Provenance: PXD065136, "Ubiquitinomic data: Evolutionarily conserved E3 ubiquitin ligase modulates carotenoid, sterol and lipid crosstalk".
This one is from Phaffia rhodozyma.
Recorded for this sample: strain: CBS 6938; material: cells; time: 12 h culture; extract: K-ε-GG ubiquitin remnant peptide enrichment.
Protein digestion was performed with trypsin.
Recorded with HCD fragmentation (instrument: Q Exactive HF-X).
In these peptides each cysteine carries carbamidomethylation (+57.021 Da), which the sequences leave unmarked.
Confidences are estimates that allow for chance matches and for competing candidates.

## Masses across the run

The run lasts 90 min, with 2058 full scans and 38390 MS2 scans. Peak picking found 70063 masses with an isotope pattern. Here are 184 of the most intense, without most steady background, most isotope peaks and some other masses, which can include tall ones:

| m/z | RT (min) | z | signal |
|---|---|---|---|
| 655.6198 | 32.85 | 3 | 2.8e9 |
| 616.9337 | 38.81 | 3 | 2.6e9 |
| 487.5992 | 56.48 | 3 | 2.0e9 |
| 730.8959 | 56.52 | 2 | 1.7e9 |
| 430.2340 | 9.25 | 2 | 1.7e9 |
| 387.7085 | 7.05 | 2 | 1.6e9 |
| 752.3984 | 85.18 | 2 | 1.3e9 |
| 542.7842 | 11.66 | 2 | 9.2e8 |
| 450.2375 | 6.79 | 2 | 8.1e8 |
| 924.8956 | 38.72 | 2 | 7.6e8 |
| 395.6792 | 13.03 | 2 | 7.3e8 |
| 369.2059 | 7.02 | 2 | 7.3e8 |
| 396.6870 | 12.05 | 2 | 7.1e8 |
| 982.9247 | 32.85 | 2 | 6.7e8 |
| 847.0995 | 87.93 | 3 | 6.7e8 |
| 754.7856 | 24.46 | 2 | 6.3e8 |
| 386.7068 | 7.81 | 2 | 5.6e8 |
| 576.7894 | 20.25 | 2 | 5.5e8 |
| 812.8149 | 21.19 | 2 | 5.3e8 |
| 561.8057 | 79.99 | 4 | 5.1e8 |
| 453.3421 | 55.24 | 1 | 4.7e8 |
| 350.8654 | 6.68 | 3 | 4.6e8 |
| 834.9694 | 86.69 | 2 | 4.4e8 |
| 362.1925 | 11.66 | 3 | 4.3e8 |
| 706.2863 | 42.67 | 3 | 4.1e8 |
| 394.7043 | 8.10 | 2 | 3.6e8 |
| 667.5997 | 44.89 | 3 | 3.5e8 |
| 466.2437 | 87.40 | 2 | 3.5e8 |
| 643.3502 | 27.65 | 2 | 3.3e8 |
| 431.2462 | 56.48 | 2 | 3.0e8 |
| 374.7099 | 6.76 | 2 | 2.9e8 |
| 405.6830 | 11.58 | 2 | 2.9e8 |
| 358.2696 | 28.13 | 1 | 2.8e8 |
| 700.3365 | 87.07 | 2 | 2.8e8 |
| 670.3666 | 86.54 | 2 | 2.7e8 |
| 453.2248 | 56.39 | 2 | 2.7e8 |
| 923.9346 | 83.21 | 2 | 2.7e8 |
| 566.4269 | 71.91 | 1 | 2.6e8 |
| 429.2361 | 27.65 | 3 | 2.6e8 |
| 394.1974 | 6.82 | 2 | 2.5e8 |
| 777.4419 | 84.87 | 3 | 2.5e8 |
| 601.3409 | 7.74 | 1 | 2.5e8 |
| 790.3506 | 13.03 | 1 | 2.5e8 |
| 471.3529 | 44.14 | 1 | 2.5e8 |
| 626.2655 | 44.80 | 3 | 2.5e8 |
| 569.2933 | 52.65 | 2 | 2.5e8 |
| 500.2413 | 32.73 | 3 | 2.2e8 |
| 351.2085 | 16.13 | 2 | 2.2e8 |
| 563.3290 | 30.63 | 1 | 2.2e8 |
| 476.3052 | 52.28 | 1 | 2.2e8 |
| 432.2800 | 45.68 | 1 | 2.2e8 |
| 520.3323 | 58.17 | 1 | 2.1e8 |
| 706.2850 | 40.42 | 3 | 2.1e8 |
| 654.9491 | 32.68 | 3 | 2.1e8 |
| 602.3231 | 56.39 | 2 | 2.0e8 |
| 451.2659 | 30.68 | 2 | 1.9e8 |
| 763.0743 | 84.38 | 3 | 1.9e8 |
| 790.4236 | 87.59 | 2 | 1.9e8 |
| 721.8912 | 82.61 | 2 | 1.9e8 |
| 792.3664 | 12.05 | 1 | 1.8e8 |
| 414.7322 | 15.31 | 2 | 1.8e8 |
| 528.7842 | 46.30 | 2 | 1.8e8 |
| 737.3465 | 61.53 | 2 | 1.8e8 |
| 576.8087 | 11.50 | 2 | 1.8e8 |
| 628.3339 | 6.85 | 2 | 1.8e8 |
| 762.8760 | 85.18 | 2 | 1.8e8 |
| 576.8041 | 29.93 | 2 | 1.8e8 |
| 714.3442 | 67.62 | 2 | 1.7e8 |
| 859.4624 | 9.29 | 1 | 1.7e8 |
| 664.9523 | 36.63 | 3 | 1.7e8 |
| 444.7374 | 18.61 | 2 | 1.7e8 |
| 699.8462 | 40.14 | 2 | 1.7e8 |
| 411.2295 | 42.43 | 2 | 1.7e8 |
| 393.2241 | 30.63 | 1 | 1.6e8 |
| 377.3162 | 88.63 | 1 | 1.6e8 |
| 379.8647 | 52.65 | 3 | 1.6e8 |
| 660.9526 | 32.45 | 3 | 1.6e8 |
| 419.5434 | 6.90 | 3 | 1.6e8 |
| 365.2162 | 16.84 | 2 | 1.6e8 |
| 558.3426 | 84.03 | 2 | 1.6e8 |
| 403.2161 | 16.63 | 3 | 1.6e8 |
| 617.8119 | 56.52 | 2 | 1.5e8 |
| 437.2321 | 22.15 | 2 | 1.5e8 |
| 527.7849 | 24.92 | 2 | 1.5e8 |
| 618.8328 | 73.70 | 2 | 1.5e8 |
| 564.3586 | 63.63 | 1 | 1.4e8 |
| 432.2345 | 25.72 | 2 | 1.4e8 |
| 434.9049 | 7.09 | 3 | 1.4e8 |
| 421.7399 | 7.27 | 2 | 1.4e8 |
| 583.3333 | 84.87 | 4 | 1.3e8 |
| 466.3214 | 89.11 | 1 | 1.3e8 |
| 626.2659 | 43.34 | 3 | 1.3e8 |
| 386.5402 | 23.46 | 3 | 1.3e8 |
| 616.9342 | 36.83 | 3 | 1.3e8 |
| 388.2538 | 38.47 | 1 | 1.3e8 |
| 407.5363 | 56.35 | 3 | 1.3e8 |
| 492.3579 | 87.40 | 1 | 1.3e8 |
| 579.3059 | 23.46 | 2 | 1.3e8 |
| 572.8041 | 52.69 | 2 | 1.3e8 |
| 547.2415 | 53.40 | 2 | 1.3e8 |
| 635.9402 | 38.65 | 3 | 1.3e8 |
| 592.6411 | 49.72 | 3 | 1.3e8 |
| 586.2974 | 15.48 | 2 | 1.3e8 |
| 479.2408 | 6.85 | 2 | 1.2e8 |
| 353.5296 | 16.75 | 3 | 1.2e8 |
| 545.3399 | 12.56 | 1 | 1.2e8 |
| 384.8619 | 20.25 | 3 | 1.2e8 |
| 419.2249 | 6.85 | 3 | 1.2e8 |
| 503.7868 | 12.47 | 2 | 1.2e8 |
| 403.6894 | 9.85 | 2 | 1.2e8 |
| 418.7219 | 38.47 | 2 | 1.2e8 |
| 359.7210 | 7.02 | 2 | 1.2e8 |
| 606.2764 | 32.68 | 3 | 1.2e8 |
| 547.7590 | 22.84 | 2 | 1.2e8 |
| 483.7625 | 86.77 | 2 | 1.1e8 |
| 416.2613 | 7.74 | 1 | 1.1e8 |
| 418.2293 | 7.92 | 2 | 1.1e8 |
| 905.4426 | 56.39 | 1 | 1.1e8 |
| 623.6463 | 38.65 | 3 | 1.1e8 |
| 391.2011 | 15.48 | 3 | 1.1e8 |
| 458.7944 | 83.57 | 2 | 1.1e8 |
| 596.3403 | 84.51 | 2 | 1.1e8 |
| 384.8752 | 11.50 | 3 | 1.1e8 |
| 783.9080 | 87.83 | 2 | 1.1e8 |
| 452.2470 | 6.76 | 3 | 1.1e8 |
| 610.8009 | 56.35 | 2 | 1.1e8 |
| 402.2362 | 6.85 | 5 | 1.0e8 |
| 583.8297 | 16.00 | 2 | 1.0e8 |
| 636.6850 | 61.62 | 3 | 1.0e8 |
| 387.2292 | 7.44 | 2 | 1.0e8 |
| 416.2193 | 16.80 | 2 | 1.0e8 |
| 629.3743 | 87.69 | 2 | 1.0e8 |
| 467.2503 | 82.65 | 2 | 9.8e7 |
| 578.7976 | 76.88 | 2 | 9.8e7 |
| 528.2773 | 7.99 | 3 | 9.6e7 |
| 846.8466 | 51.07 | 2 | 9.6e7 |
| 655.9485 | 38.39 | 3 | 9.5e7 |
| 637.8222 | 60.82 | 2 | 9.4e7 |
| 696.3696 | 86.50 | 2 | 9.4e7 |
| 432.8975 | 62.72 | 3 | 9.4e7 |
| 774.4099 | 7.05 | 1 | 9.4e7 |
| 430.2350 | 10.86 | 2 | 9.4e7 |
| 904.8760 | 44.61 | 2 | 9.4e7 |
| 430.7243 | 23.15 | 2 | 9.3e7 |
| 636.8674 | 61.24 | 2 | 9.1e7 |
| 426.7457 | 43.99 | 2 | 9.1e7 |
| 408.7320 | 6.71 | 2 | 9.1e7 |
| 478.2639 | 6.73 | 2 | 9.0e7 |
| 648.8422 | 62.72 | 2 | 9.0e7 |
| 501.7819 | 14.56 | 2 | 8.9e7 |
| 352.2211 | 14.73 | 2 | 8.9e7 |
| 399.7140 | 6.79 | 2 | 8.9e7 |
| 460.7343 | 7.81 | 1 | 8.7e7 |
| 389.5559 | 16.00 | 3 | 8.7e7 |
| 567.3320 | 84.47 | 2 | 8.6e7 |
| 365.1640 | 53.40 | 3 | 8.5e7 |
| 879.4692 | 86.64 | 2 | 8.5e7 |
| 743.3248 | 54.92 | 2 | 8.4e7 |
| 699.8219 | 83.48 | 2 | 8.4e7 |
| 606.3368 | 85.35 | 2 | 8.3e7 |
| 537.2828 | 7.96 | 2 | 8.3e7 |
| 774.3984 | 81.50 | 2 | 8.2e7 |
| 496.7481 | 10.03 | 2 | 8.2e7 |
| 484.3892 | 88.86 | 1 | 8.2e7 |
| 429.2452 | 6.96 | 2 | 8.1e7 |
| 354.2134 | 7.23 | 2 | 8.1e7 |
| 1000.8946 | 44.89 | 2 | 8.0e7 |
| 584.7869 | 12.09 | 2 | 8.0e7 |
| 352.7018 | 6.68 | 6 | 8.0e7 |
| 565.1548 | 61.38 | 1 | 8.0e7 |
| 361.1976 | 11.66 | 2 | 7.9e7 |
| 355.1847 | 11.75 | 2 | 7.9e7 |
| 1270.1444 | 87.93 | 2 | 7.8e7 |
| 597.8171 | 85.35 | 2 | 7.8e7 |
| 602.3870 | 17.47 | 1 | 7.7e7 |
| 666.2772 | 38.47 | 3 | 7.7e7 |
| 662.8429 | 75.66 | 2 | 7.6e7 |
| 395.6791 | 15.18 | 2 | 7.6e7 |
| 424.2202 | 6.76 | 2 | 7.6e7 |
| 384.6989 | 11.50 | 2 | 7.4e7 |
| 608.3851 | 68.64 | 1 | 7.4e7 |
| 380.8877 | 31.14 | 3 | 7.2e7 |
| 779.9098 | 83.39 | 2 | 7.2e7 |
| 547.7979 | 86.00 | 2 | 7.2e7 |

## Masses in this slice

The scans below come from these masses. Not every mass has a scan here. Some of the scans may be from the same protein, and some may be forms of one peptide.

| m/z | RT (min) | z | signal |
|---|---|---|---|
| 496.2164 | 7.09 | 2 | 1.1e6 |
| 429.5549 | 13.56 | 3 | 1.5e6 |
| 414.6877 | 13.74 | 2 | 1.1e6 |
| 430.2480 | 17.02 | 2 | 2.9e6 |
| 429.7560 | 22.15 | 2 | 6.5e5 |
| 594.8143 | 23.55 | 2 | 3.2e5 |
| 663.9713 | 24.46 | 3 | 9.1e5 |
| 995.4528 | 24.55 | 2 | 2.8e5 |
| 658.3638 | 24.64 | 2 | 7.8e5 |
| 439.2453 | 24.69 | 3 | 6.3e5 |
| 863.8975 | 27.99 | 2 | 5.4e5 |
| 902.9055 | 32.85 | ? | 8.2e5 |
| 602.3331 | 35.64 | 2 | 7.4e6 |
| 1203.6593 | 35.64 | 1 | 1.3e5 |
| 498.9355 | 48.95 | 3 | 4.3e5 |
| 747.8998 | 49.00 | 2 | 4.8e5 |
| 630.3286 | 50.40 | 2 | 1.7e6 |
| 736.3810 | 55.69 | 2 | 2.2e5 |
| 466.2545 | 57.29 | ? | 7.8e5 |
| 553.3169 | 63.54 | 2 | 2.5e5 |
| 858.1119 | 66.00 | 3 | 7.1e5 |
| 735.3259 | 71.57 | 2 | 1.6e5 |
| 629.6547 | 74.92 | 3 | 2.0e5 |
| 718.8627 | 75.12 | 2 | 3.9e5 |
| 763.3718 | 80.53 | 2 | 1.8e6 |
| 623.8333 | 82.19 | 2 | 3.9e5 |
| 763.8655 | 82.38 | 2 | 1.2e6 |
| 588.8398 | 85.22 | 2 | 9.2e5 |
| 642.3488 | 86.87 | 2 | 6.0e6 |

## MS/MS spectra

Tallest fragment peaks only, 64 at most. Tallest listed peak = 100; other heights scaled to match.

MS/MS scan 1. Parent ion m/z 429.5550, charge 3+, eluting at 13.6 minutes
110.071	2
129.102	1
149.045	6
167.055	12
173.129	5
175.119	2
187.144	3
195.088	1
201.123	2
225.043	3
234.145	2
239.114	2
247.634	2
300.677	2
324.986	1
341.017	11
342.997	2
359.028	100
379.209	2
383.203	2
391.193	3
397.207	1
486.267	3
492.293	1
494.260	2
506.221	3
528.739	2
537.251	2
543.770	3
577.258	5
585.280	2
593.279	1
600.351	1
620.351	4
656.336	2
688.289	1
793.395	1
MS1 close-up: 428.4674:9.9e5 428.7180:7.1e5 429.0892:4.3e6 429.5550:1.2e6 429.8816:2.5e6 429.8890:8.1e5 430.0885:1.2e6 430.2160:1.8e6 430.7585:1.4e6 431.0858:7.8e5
Peak labels:
234.145,y2
397.207,y3
494.260,y4
247.634,y4++
543.770,y9++
201.123,b2
656.336,b6
793.395,b7
129.102,y1-H2O
173.129,a2
110.071,imm(H)
Ranked matches:
1. SLSRPDHPYSK, 90%
Source protein: Related to ste23-metalloprotease involved in a-factor processing (A0A0F7SHE7, Phaffia rhodozyma)
Likely also present: TLRDPQADSER/3 at m/z 429.88, with y1 175.119, y3 391.193, b4 486.267, y4 506.221, y5 577.258

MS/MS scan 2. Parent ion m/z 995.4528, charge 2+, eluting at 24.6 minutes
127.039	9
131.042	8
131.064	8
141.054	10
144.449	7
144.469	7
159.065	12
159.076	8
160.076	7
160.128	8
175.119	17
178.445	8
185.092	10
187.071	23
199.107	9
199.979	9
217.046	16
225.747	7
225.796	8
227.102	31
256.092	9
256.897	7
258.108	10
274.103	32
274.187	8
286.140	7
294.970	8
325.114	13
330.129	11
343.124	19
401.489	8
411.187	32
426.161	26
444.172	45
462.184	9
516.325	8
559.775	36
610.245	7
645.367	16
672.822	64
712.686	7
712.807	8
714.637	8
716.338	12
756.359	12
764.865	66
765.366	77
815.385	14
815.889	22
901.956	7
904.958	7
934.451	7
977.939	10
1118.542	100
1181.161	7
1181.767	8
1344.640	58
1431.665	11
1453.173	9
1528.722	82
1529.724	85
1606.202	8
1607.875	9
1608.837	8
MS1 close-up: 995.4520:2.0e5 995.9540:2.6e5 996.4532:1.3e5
Peak labels:
175.119,y1
274.187,y2
516.325,y3
645.367,y4
934.451,y7
1118.542,y9
559.775,y9++
1344.640,y11
672.822,y11++
1431.665,y12
716.338,y12++
1528.722,y13
764.865,y13++
815.385,y14++
187.071,b2
274.103,b3
462.184,b5
256.092,b3-H2O
343.124,b4-H2O
444.172,b5-H2O
159.076,a2
185.092,internal PS
199.107,internal TP
227.102,internal PE
286.140,internal STP
411.187,internal PSPE
765.366,y13++ M+1
815.889,y14++ M+1
1529.724,y13 M+1
Ranked matches:
1. DASSTPSPEPSSSDEK[+114.0429]VR, 99%
Source protein: DUF1212-domain-containing protein (A0A0F7SW14, Phaffia rhodozyma)

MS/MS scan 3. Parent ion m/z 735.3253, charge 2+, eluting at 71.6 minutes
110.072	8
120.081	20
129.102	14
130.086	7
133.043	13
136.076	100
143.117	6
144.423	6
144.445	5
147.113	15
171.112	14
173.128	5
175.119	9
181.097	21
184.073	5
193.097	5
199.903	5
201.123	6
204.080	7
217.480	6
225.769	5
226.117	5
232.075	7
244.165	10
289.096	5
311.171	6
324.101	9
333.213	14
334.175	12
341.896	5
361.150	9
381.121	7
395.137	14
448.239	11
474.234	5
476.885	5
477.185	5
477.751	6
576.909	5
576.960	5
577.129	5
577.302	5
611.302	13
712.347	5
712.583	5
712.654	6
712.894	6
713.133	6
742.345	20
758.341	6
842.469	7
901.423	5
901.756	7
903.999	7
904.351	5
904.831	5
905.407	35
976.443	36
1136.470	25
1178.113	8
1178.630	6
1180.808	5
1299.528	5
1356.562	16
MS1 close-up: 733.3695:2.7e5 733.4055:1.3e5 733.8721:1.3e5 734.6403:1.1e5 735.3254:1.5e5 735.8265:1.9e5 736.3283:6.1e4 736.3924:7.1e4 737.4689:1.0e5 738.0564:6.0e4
Peak labels:
147.113,y1
333.213,y3
448.239,y4
611.302,y5
742.345,y6
905.407,y7
976.443,y8
1136.470,y9
1299.528,y10
1356.562,y11
171.112,b2
334.175,b3
129.102,y1-H2O
130.086,y1-NH3
143.117,a2
204.080,internal CA-CO
232.075,internal CA
324.101,internal YC
381.121,internal GYC
395.137,internal YCA
133.043,imm(C(cam))
136.076,imm(Y)
Ranked matches:
1. IGYCAYMYDSVK, 99%
Source protein: Gmc oxidoreductase (A0A0F7SVI0, Phaffia rhodozyma)

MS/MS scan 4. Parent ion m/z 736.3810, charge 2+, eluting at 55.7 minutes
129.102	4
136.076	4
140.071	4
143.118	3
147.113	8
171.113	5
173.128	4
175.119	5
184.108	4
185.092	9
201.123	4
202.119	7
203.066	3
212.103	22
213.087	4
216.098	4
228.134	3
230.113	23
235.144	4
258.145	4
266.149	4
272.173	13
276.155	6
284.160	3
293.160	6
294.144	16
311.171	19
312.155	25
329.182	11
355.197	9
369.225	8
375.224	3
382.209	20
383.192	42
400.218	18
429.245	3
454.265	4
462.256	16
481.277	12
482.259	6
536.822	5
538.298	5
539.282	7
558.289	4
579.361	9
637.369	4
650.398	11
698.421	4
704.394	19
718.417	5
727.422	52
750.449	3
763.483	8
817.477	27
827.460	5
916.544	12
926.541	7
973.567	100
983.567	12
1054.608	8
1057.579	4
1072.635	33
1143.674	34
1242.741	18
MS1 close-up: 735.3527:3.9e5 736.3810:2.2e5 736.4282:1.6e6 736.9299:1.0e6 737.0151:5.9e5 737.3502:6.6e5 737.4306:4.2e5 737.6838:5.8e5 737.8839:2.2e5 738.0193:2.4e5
Peak labels:
175.119,y1
272.173,y2
369.225,y3
579.361,y5
650.398,y6
763.483,y7
926.541,y8
983.567,y9
1054.608,y10
203.066,b2
136.076,imm(Y)
Ranked matches:
1. SDSQAGYIAPLPPR, 90%
Source protein: Gmc oxidoreductase (A0A0F7SVI0, Phaffia rhodozyma)

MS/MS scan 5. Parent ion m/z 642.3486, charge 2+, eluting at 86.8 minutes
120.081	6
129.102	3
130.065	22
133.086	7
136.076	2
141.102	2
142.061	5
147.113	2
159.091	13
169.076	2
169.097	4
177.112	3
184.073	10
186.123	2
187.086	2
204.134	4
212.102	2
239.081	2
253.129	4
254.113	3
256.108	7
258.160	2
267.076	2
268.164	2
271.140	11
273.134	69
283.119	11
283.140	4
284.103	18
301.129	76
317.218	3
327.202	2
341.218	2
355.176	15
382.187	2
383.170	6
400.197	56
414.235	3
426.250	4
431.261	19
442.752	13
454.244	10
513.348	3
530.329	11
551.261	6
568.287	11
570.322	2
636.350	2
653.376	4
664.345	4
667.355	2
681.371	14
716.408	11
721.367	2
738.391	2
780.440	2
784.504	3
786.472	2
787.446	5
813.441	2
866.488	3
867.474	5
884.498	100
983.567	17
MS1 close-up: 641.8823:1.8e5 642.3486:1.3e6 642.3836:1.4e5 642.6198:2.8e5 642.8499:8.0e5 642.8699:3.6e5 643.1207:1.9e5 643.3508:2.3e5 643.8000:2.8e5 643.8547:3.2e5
Peak labels:
147.113,y1
204.134,y2
317.218,y3
431.261,y4
530.329,y5
716.408,y6
787.446,y7
884.498,y8
442.752,y8++
983.567,y9
301.129,b2
400.197,b3
568.287,b5
129.102,y1-H2O
186.123,y2-H2O
414.235,y4-NH3
867.474,y8-NH3
283.119,b2-H2O
284.103,b2-NH3
382.187,b3-H2O
383.170,b3-NH3
551.261,b5-NH3
273.134,a2
141.102,internal PA-CO
169.097,internal PA
268.164,internal VPA
327.202,internal VNL
355.176,internal PAW
454.244,internal WVPA
681.371,internal PAWVNL
159.091,imm(W)
Ranked matches:
1. NWVPAWVNLGK, 99%
Source protein: Gmc oxidoreductase (A0A0F7SVI0, Phaffia rhodozyma)

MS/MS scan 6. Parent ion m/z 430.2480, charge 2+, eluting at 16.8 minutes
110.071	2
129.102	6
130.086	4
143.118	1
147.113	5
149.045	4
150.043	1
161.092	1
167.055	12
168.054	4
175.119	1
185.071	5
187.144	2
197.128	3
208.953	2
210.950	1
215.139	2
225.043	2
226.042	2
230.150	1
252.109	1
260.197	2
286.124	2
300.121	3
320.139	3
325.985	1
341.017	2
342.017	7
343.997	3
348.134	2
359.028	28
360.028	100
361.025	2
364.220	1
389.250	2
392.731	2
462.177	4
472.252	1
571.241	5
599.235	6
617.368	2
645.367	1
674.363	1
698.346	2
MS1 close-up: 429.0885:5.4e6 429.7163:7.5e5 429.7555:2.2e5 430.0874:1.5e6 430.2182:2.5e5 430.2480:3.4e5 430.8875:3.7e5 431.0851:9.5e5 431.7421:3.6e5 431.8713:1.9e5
Peak labels: -
Ranked matches: no confident match

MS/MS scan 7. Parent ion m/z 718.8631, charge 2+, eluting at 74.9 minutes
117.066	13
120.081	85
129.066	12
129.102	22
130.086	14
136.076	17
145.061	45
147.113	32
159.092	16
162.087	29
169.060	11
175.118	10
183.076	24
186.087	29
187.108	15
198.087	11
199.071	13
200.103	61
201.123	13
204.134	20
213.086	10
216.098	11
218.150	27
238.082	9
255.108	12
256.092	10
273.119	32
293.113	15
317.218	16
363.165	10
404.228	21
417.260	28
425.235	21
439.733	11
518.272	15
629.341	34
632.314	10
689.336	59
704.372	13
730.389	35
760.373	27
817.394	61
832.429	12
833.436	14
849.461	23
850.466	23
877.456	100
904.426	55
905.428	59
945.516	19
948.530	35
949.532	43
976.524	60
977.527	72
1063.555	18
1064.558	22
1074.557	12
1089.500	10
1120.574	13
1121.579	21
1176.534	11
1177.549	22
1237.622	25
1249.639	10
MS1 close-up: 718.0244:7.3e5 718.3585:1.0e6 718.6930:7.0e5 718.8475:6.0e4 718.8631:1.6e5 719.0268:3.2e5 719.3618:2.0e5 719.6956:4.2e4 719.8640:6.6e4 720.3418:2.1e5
Peak labels:
147.113,y1
204.134,y2
317.218,y3
704.372,y6
832.429,y7
945.516,y8
1074.557,y9
1237.622,y10
200.103,b2
363.165,b3
129.102,y1-H2O
130.086,y1-NH3
187.108,y2-NH3
183.076,b2-NH3
136.076,imm(Y)
159.092,imm(W)
Ranked matches:
1. AQYEIQNSWLGK, 99%
Source protein: Gmc oxidoreductase (A0A0F7SVI0, Phaffia rhodozyma)
Likely also present: LFRPDTFVSGQSGAGNNWAK/3 at m/z 718.02, with y2 218.150, y3 404.228, b3 417.260, y4 518.272, b5 629.341, y5 632.314, y6 689.336, b6 730.389, y7 760.373, y8 817.394, b7 877.456, y9 904.426, b8 976.524, b9 1063.555, y11 1089.500, b10 1120.574, y12 1176.534

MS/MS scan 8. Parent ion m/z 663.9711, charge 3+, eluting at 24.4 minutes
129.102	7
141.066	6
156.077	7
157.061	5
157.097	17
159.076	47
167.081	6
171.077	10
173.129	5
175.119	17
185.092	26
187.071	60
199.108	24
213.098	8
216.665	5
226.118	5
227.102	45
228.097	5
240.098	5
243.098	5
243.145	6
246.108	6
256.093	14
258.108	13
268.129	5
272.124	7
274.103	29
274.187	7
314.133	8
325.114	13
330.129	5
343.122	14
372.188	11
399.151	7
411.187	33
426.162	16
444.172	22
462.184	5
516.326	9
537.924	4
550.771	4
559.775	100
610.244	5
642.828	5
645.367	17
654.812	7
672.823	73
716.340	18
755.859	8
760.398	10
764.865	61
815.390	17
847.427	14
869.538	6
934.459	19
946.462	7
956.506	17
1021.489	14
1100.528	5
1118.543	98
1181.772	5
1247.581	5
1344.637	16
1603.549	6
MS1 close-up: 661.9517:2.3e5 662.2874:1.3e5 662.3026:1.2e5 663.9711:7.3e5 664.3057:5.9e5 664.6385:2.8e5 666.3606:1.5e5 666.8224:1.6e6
The same neutral mass as scan 2, in a different charge state and at about the same time. The peaks in common include scan 2's y7, y9, y9++, y11, y11++, y12++, y13++ and y14++.
Peak labels:
175.119,y1
274.187,y2
516.326,y3
645.367,y4
760.398,y5
847.427,y6
934.459,y7
1021.489,y8
1118.543,y9
559.775,y9++
1247.581,y10
1344.637,y11
672.823,y11++
716.340,y12++
764.865,y13++
815.390,y14++
187.071,b2
274.103,b3
462.184,b5
372.188,y5-NH3++
1100.528,y9-H2O
550.771,y9-H2O++
755.859,y13-H2O++
256.093,b3-H2O
343.122,b4-H2O
444.172,b5-H2O
159.076,a2
246.108,a3
157.097,internal PS-CO
167.081,internal PS-H2O
185.092,internal PS
199.108,internal TP
227.102,internal PE
272.124,internal PSS
314.133,internal SPE
411.187,internal PSPE
Ranked matches:
1. DASSTPSPEPSSSDEK[+114.0429]VR, 99%
Source protein: DUF1212-domain-containing protein (A0A0F7SW14, Phaffia rhodozyma)

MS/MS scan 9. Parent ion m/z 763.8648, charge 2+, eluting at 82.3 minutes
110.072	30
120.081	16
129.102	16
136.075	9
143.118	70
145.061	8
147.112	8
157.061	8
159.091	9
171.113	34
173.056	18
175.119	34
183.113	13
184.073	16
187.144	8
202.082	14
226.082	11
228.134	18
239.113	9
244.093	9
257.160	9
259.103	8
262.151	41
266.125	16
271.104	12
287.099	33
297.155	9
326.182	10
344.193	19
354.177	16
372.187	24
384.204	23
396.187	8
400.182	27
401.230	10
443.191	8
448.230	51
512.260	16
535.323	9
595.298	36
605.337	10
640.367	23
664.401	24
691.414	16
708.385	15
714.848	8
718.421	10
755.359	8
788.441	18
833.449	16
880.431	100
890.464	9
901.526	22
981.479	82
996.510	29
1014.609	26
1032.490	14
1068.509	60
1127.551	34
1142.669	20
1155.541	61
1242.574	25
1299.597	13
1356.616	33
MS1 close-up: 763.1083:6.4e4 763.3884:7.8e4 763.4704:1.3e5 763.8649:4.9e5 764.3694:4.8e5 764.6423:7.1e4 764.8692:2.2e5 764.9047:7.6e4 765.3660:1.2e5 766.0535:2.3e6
Peak labels:
175.119,y1
262.151,y2
448.230,y3
595.298,y4
708.385,y5
880.431,y7
981.479,y8
1068.509,y9
1155.541,y10
1242.574,y11
1299.597,y12
1356.616,y13
171.113,b2
228.134,b3
372.187,b5
354.177,b5-H2O
143.118,a2
344.193,a5
145.061,internal GS
173.056,internal N[+0.9840]G
184.073,internal GGS-H2O
202.082,internal GGS
120.081,imm(F)
159.091,imm(W)
Ranked matches:
1. GLGGSSSTN[+0.9840]GLFWSR, 95%
Source protein: Gmc oxidoreductase (A0A0F7SVI0, Phaffia rhodozyma)

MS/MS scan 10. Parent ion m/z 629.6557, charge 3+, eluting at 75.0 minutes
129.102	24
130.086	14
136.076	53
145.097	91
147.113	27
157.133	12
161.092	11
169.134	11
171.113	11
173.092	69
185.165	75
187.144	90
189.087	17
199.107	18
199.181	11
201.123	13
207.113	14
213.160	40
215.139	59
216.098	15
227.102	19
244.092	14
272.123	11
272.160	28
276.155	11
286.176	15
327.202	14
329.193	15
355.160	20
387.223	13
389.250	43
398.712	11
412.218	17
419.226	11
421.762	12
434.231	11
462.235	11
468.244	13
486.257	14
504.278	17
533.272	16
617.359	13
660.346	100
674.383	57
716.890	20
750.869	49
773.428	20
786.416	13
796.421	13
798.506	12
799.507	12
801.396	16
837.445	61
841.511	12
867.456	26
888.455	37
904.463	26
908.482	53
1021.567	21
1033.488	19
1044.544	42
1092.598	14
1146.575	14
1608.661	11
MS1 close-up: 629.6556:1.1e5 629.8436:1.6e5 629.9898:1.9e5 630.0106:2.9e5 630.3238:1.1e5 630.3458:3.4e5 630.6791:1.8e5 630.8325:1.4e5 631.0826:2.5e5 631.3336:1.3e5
Peak labels:
147.113,y1
276.155,y2
462.235,y3
533.272,y4
1033.488,y7
1146.575,y8
750.869,y11++
801.396,y12++
173.092,b2
286.176,b3
387.223,b4
129.102,y1-H2O
130.086,y1-NH3
145.097,a2
355.160,internal PEQ
468.244,internal PEQL
Ranked matches:
1. TALTPEQLEEK[+114.0429]AWEK, 99%
Source protein: DUF1212-domain-containing protein (A0A0F7SW14, Phaffia rhodozyma)
Likely also present: TLGVDIPAYPGR/2 at m/z 629.84, with b2 215.139, b3 272.160, y3 329.193, b5 486.257, y6 660.346, y7 773.428, y8 888.455, y10 1044.544

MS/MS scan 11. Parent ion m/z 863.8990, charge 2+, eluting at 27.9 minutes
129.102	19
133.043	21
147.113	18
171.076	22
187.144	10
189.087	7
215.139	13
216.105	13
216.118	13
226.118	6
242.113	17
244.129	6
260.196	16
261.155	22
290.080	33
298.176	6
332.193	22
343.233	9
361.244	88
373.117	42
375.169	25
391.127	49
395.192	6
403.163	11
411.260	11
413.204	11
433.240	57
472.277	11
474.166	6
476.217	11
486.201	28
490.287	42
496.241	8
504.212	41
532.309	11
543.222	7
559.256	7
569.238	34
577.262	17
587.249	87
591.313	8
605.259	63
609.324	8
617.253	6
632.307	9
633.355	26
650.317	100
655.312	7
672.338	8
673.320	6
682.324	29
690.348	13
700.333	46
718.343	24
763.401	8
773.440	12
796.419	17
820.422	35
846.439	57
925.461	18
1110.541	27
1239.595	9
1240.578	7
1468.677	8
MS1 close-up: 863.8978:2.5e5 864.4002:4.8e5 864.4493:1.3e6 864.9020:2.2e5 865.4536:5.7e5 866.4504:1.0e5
Peak labels:
147.113,y1
261.155,y2
332.193,y3
433.240,y4
532.309,y5
633.355,y6
796.419,y7
925.461,y8
1110.541,y10
1239.595,y11
189.087,b2
617.253,b7
129.102,y1-H2O
244.129,y2-NH3
171.076,b2-H2O
242.113,b3-H2O
Ranked matches:
1. STAGGNEGQEYTVTANK, 99%
Source protein: Gmc oxidoreductase (A0A0F7SVI0, Phaffia rhodozyma)

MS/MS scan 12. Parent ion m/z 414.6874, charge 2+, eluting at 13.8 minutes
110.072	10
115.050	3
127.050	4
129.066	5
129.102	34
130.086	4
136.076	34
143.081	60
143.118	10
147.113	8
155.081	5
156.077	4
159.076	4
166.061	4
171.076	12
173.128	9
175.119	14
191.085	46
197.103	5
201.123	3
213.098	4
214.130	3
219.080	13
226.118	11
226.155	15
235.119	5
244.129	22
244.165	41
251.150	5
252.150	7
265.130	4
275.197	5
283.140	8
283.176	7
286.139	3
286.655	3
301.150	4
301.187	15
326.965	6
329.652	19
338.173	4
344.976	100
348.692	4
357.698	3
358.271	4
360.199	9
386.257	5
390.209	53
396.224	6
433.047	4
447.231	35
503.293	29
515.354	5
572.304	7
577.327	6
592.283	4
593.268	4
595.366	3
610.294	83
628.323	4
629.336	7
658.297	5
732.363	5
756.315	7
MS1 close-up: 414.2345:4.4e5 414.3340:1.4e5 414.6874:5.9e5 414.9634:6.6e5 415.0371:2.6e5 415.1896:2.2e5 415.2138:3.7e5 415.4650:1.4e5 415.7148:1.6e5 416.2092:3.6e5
Peak labels:
175.119,y1
360.199,y3
447.231,y4
610.294,y5
219.080,b2
592.283,y5-H2O
593.268,y5-NH3
191.085,a2
136.076,imm(Y)
Ranked matches:
1. SMYSANR, 60%
Source protein: Related to ste23-metalloprotease involved in a-factor processing (A0A0F7SHE7, Phaffia rhodozyma), if the peptide is right

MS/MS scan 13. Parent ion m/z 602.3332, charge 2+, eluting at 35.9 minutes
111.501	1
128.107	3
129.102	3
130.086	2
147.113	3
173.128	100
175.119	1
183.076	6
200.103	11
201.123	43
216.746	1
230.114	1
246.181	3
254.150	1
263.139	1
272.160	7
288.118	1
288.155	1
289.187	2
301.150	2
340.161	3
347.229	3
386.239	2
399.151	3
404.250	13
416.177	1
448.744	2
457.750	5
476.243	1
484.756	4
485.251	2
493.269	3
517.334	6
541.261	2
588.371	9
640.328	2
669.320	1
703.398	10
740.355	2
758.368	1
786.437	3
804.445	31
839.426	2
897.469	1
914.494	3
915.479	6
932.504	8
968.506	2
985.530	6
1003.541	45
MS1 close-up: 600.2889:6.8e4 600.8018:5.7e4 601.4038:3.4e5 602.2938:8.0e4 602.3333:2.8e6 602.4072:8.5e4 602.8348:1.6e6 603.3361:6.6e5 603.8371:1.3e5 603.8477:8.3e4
Peak labels:
147.113,y1
246.181,y2
347.229,y3
404.250,y4
517.334,y5
588.371,y6
703.398,y7
804.445,y8
932.504,y9
1003.541,y10
201.123,b2
272.160,b3
129.102,y1-H2O
130.086,y1-NH3
386.239,y4-H2O
786.437,y8-H2O
914.494,y9-H2O
915.479,y9-NH3
457.750,y9-H2O++
985.530,y10-H2O
493.269,y10-H2O++
254.150,b3-H2O
669.320,b7-H2O
839.426,b9-H2O
173.128,a2
200.103,internal AQ
230.114,internal QT
288.118,internal TDA
301.150,internal AQT
416.177,internal AQTD
Ranked matches:
1. TVAQTDALGTVK, 99%
Source protein: Gmc oxidoreductase (A0A0F7SVI0, Phaffia rhodozyma)

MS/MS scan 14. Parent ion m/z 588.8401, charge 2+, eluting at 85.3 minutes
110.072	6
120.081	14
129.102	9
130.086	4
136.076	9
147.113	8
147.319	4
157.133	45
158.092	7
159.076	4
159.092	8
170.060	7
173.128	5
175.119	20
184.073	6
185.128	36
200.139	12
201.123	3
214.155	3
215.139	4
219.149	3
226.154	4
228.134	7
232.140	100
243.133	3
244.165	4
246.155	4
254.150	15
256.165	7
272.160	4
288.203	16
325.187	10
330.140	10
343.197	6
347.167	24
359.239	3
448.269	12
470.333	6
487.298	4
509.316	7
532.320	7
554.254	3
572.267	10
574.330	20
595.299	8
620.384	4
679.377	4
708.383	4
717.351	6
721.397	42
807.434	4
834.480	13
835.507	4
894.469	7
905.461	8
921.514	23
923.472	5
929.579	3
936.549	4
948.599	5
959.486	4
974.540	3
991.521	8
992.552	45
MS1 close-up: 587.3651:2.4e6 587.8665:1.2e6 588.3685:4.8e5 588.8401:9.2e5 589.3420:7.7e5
Peak labels:
175.119,y1
246.155,y2
359.239,y3
487.298,y4
574.330,y5
721.397,y6
834.480,y7
921.514,y8
992.552,y9
185.128,b2
256.165,b3
343.197,b4
158.092,y1-NH3
974.540,y9-H2O
325.187,b4-H2O
157.133,a2
159.076,internal AS
173.128,internal SL-CO
201.123,internal SL
254.150,internal IAS-H2O
272.160,internal IAS
120.081,imm(F)
Ranked matches:
1. AIASLFSQIAR, 99%
Source protein: Related to ste23-metalloprotease involved in a-factor processing (A0A0F7SHE7, Phaffia rhodozyma)

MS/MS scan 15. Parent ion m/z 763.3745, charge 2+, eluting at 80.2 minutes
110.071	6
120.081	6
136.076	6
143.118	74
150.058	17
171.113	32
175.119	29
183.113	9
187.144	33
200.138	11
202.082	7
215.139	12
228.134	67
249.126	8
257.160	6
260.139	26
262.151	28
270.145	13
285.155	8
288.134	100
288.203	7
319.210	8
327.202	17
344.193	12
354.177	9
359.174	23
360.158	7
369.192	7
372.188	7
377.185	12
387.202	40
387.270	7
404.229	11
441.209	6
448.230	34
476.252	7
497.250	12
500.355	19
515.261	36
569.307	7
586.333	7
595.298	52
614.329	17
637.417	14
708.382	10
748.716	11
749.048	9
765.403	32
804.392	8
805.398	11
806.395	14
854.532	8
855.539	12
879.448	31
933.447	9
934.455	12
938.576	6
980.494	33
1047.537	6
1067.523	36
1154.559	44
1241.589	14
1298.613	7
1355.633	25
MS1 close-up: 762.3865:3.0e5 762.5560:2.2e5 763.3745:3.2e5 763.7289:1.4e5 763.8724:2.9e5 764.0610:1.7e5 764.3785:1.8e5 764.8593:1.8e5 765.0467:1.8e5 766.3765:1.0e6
Compared with scan 9, the neutral mass is about 0.98 Da lighter. Recurring here: scan 9's b2, b3, b5, y1, y2, y3, y4 and y5. Moved by the same mass: that scan's y7 to 879.448, y8 to 980.494, y9 to 1067.523, y10 to 1154.559, y11 to 1241.589.
Peak labels:
175.119,y1
262.151,y2
448.230,y3
595.298,y4
708.382,y5
765.403,y6
879.448,y7
980.494,y8
1067.523,y9
1154.559,y10
1241.589,y11
1298.613,y12
1355.633,y13
171.113,b2
228.134,b3
285.155,b4
372.188,b5
354.177,b5-H2O
441.209,b6-H2O
143.118,a2
200.138,a3
257.160,a4
344.193,a5
202.082,internal GGS
120.081,imm(F)
Ranked matches:
1. GLGGSSSTNGLFWSR, 99%
Source protein: Gmc oxidoreductase (A0A0F7SVI0, Phaffia rhodozyma)

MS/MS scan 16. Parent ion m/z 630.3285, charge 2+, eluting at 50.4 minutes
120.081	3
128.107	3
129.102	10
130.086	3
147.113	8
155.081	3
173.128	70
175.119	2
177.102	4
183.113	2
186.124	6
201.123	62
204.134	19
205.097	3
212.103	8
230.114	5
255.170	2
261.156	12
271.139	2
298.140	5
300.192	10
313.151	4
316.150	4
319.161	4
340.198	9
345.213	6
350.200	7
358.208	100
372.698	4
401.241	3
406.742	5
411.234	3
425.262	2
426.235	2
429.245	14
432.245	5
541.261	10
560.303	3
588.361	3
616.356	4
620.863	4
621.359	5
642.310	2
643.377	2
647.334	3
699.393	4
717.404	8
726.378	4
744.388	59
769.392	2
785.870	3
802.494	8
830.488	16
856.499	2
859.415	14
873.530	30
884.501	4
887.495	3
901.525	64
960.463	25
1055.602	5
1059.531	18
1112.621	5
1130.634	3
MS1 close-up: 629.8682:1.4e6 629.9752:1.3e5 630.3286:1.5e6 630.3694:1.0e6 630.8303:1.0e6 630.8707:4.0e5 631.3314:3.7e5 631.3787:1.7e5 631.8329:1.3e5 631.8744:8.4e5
Peak labels:
147.113,y1
204.134,y2
319.161,y3
432.245,y4
560.303,y5
647.334,y6
744.388,y7
372.698,y7++
859.415,y8
960.463,y9
1059.531,y10
201.123,b2
300.192,b3
401.241,b4
129.102,y1-H2O
130.086,y1-NH3
186.124,y2-H2O
726.378,y7-H2O
183.113,b2-H2O
173.128,a2
298.140,internal VTD-H2O
313.151,internal PSQ
316.150,internal VTD
426.235,internal PSQL
541.261,internal PSQLD
Ranked matches:
1. SIVTDPSQLDGK, 99%
Source protein: Gmc oxidoreductase (A0A0F7SVI0, Phaffia rhodozyma)
Likely also present: RFVNVTLAPGGK/2 at m/z 629.87, with y3 261.156, y4 358.208, y5 429.245, b5 616.356, y7 643.377, b6 717.404, b7 830.488, b8 901.525, b10 1055.602, b11 1112.621

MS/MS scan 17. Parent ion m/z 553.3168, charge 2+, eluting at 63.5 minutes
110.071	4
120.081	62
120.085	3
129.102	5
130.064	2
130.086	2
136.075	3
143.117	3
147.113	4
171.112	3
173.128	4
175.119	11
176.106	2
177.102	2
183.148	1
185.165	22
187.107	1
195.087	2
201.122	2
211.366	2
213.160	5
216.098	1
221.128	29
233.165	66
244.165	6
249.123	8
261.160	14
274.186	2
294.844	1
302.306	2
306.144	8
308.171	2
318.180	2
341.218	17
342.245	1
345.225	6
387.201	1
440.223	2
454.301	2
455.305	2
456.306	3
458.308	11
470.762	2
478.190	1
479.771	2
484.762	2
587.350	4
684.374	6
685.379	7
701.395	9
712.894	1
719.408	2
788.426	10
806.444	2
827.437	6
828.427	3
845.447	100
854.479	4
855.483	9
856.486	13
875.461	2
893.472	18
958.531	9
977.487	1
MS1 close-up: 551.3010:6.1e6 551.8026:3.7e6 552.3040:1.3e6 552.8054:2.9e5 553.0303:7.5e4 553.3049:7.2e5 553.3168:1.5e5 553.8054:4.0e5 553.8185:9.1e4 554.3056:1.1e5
Peak labels:
147.113,y1
244.165,y2
719.408,y6
806.444,y7
893.472,y8
213.160,b2
129.102,y1-H2O
130.086,y1-NH3
701.395,y6-H2O
788.426,y7-H2O
875.461,y8-H2O
845.447,b8-NH3
185.165,a2
173.128,internal IS-CO
201.122,internal IS
216.098,internal NT
233.165,internal FL-CO
261.160,internal FL
120.081,imm(F)
Ranked matches:
1. VISSFLNTPK, 99%
Source protein: 2,5-diamino-6-ribosylamino-4(3H)-pyrimidinone 5'-phosphate reductase (A0A0F7SWN3, Phaffia rhodozyma)

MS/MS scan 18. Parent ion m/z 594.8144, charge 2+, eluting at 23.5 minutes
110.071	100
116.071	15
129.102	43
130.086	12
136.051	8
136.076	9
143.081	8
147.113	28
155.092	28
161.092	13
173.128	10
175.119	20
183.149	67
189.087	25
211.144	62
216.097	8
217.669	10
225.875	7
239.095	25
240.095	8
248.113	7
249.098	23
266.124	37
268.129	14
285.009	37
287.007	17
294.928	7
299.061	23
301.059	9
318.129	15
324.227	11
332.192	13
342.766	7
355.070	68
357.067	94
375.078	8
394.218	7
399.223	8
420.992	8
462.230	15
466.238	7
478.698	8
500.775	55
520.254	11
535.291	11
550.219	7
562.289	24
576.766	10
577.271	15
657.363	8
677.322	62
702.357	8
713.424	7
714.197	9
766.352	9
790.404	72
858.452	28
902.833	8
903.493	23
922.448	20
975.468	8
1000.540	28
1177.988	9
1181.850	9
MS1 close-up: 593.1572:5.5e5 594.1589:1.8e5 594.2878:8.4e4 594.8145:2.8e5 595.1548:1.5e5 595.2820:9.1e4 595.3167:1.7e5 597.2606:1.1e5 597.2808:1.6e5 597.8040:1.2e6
Peak labels:
147.113,y1
462.230,y4
677.322,y6
790.404,y7
903.493,y8
1000.540,y9
500.775,y9++
189.087,b2
399.223,b4
129.102,y1-H2O
130.086,y1-NH3
268.129,b3-H2O
161.092,a2
324.227,internal PLI
Ranked matches:
1. STPLISQSNNK, 99%
Source protein: Related to ste23-metalloprotease involved in a-factor processing (A0A0F7SHE7, Phaffia rhodozyma)

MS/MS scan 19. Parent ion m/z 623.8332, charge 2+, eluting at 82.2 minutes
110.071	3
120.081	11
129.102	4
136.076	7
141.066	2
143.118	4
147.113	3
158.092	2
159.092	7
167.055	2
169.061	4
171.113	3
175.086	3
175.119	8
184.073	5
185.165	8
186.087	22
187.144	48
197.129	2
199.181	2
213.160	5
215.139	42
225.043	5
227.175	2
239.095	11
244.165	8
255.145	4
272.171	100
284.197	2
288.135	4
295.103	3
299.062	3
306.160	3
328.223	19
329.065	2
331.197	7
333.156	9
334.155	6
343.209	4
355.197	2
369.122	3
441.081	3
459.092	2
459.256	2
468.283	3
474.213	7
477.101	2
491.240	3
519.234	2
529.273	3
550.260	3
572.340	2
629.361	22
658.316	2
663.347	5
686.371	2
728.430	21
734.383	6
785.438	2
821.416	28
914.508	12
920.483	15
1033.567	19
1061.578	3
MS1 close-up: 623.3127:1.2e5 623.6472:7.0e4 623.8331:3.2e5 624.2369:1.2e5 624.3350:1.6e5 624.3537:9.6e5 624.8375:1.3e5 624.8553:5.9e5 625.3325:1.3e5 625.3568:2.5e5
Peak labels:
147.113,y1
244.165,y2
331.197,y3
459.256,y4
572.340,y5
629.361,y6
728.430,y7
914.508,y8
1061.578,y9
186.087,b2
333.156,b3
519.234,b4
129.102,y1-H2O
169.061,b2-NH3
158.092,a2
491.240,a4
120.081,imm(F)
159.092,imm(W)
Ranked matches:
1. ANFWVGLQSPK, 99%
Source protein: Related to ste23-metalloprotease involved in a-factor processing (A0A0F7SHE7, Phaffia rhodozyma)
Likely also present: TILVSALYDPR/2 at m/z 624.35, with y1 175.119, b2 215.139, y2 272.171, b3 328.223, y4 550.260, y5 663.347, y6 734.383, y7 821.416, y8 920.483, y9 1033.567

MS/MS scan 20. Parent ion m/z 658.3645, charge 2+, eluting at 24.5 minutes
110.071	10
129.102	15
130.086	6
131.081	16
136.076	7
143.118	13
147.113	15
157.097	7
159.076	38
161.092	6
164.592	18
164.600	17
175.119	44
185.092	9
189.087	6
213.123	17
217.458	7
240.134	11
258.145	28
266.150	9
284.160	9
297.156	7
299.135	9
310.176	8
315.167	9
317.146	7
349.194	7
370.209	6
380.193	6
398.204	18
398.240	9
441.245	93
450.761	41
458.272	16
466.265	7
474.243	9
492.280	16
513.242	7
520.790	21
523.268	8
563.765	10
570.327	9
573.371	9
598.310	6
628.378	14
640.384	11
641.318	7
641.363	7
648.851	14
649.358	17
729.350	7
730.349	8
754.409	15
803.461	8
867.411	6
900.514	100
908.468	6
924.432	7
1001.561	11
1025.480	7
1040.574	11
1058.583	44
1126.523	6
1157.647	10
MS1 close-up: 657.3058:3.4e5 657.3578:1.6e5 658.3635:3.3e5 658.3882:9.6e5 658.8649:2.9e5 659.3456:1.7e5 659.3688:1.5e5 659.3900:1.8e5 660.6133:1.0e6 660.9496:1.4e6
Peak labels:
147.113,y1
573.371,y4
803.461,y6
900.514,y7
450.761,y7++
1001.561,y8
1058.583,y9
1157.647,y10
159.076,b2
258.145,b3
315.167,b4
129.102,y1-H2O
130.086,y1-NH3
492.280,y8-H2O++
1040.574,y9-H2O
520.790,y9-H2O++
570.327,y10-H2O++
240.134,b3-H2O
297.156,b4-H2O
398.204,b5-H2O
131.081,a2
649.358,precursor-H2O++
157.097,internal VG
754.409,internal PTEK[+114.0429]AL
Ranked matches:
1. SAVGTPTEK[+114.0429]ALK, 99%
Source protein: DUF1212-domain-containing protein (A0A0F7SW14, Phaffia rhodozyma)

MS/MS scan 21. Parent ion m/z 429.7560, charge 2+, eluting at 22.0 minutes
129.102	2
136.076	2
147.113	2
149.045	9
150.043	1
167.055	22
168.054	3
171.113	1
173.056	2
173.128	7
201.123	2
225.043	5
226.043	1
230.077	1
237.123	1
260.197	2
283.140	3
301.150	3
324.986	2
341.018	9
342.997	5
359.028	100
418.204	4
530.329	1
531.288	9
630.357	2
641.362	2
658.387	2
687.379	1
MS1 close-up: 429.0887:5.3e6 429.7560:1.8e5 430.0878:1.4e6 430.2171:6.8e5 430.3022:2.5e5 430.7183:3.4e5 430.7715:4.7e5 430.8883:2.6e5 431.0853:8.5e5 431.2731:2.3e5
Peak labels:
147.113,y1
530.329,y6
658.387,y7
201.123,b2
129.102,y1-H2O
641.362,y7-NH3
173.128,a2
Ranked matches:
1. TVQGGLGVK, 90%
Source protein: ZIP-like zinc transporter proteins (A0A0F7SGK1, Phaffia rhodozyma)

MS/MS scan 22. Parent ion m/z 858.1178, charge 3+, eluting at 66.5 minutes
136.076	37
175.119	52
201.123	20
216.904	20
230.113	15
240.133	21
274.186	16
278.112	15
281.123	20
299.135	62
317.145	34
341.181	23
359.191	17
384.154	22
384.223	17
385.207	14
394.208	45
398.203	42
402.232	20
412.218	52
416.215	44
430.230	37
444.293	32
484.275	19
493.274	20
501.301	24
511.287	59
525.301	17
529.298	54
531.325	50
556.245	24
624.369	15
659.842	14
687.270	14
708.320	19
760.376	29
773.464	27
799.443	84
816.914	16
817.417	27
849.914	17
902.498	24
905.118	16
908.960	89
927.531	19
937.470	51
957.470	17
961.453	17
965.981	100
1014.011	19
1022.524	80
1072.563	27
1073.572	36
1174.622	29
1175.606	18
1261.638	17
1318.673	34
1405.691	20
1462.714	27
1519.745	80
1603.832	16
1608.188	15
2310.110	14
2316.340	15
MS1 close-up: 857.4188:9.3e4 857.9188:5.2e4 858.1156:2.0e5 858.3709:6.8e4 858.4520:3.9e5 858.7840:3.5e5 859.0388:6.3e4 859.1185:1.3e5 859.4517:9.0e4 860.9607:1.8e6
Peak labels:
175.119,y1
274.186,y2
444.293,y4
531.325,y5
773.464,y6
902.498,y7
1073.572,y9
1174.622,y10
1261.638,y11
1318.673,y12
659.842,y12++
1405.691,y13
1462.714,y14
1519.745,y15
760.376,y15++
816.914,y16++
908.960,y18++
937.470,y19++
965.981,y20++
1022.524,y21++
201.123,b2
359.191,b4
430.230,b5
529.298,b6
957.470,y20-NH3++
1014.011,y21-NH3++
240.133,b3-H2O
341.181,b4-H2O
412.218,b5-H2O
511.287,b6-H2O
624.369,b7-H2O
402.232,a5
501.301,a6
230.113,internal GTA
299.135,internal GGPS
317.145,internal SGTA
817.417,y16++ M+1
Ranked matches:
1. LSGTAVLGGPSLGGSGSTGNEK[+114.0429]SGLVR, 99%
Source protein: ZIP-like zinc transporter proteins (A0A0F7SGK1, Phaffia rhodozyma)

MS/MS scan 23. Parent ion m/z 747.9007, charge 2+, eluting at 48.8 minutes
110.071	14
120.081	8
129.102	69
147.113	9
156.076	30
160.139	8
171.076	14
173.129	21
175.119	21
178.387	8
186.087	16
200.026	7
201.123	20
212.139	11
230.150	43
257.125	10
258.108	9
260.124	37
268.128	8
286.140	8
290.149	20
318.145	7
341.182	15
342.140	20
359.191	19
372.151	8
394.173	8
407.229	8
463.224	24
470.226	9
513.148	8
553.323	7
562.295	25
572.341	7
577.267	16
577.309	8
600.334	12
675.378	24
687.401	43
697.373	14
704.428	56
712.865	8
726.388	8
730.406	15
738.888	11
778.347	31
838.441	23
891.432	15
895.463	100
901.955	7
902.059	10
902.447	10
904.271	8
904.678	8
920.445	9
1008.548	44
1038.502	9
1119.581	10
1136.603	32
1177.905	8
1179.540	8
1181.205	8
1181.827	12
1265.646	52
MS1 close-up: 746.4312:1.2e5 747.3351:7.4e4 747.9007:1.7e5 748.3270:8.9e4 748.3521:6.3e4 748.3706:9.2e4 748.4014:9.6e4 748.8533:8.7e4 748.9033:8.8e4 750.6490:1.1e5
Peak labels:
175.119,y1
463.224,y5
562.295,y6
675.378,y7
838.441,y8
895.463,y9
1008.548,y10
1136.603,y11
1265.646,y12
697.373,y13++
230.150,b2
359.191,b3
600.334,b5
1119.581,y11-NH3
212.139,b2-H2O
341.182,b3-H2O
470.226,b4-NH3
572.341,a5
738.888,precursor-H2O++
258.108,internal EQ
Ranked matches:
1. TKEQLGYLVSSGGR, 99%
Source protein: Related to ste23-metalloprotease involved in a-factor processing (A0A0F7SHE7, Phaffia rhodozyma)

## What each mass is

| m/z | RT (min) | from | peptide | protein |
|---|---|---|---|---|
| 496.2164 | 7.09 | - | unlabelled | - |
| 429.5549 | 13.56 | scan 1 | SLSRPDHPYSK | Related to ste23-metalloprotease involved in a-factor processing (A0A0F7SHE7) |
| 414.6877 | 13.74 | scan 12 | SMYSANR (uncertain) | Related to ste23-metalloprotease involved in a-factor processing (A0A0F7SHE7), if the peptide is right |
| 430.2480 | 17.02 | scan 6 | unlabelled | - |
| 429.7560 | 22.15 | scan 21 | TVQGGLGVK | ZIP-like zinc transporter proteins (A0A0F7SGK1) |
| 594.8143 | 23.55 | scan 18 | STPLISQSNNK | Related to ste23-metalloprotease involved in a-factor processing (A0A0F7SHE7) |
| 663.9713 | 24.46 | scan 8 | DASSTPSPEPSSSDEK[+114.0429]VR | DUF1212-domain-containing protein (A0A0F7SW14) |
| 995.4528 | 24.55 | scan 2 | DASSTPSPEPSSSDEK[+114.0429]VR | DUF1212-domain-containing protein (A0A0F7SW14) |
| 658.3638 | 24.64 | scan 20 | SAVGTPTEK[+114.0429]ALK | DUF1212-domain-containing protein (A0A0F7SW14) |
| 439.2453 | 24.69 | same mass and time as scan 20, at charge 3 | SAVGTPTEK[+114.0429]ALK | DUF1212-domain-containing protein (A0A0F7SW14) |
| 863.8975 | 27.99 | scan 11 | STAGGNEGQEYTVTANK | Gmc oxidoreductase (A0A0F7SVI0) |
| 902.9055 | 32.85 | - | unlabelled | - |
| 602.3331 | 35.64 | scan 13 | TVAQTDALGTVK | Gmc oxidoreductase (A0A0F7SVI0) |
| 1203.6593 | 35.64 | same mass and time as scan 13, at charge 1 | TVAQTDALGTVK | Gmc oxidoreductase (A0A0F7SVI0) |
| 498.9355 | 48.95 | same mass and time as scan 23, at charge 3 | TKEQLGYLVSSGGR | Related to ste23-metalloprotease involved in a-factor processing (A0A0F7SHE7) |
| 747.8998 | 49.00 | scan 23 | TKEQLGYLVSSGGR | Related to ste23-metalloprotease involved in a-factor processing (A0A0F7SHE7) |
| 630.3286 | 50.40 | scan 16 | SIVTDPSQLDGK | Gmc oxidoreductase (A0A0F7SVI0) |
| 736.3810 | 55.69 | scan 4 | SDSQAGYIAPLPPR | Gmc oxidoreductase (A0A0F7SVI0) |
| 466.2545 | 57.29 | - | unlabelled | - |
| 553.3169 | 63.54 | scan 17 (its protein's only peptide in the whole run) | VISSFLNTPK | 2,5-diamino-6-ribosylamino-4(3H)-pyrimidinone 5'-phosphate reductase (A0A0F7SWN3) (rests on one peptide) |
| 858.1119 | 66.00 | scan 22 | LSGTAVLGGPSLGGSGSTGNEK[+114.0429]SGLVR | ZIP-like zinc transporter proteins (A0A0F7SGK1) |
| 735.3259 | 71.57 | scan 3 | IGYCAYMYDSVK | Gmc oxidoreductase (A0A0F7SVI0) |
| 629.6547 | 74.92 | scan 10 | TALTPEQLEEK[+114.0429]AWEK | DUF1212-domain-containing protein (A0A0F7SW14) |
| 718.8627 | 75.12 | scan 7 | AQYEIQNSWLGK | Gmc oxidoreductase (A0A0F7SVI0) |
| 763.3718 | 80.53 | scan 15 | GLGGSSSTNGLFWSR | Gmc oxidoreductase (A0A0F7SVI0) |
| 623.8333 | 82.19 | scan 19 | ANFWVGLQSPK | Related to ste23-metalloprotease involved in a-factor processing (A0A0F7SHE7) |
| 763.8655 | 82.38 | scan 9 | GLGGSSSTN[+0.9840]GLFWSR | Gmc oxidoreductase (A0A0F7SVI0) |
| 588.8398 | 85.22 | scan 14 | AIASLFSQIAR | Related to ste23-metalloprotease involved in a-factor processing (A0A0F7SHE7) |
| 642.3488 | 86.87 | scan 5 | NWVPAWVNLGK | Gmc oxidoreductase (A0A0F7SVI0) |

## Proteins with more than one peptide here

- Scans 1, 14, 18, 19 and 23: 5 peptides of Related to ste23-metalloprotease involved in a-factor processing (A0A0F7SHE7, Phaffia rhodozyma). These scans cover residues 22-32, 234-244, 611-621, 844-854 and 863-876 of its 1067 residues. Scan 12 may belong here too.
- Scans 2, 8, 10 and 20: 3 peptides of DUF1212-domain-containing protein (A0A0F7SW14, Phaffia rhodozyma). These scans cover residues 32-49, 358-369 and 379-393 of its 855 residues.
- Scans 3, 4, 5, 7, 9, 11, 13, 15 and 16: 8 peptides of Gmc oxidoreductase (A0A0F7SVI0, Phaffia rhodozyma). These scans cover residues 402-413, 479-490, 497-511, 574-596, 624-637, 670-686 and 827-838 of its 1087 residues.
- Scans 21 and 22: 2 peptides of ZIP-like zinc transporter proteins (A0A0F7SGK1, Phaffia rhodozyma). These scans cover residues 94-102 and 381-407 of its 599 residues.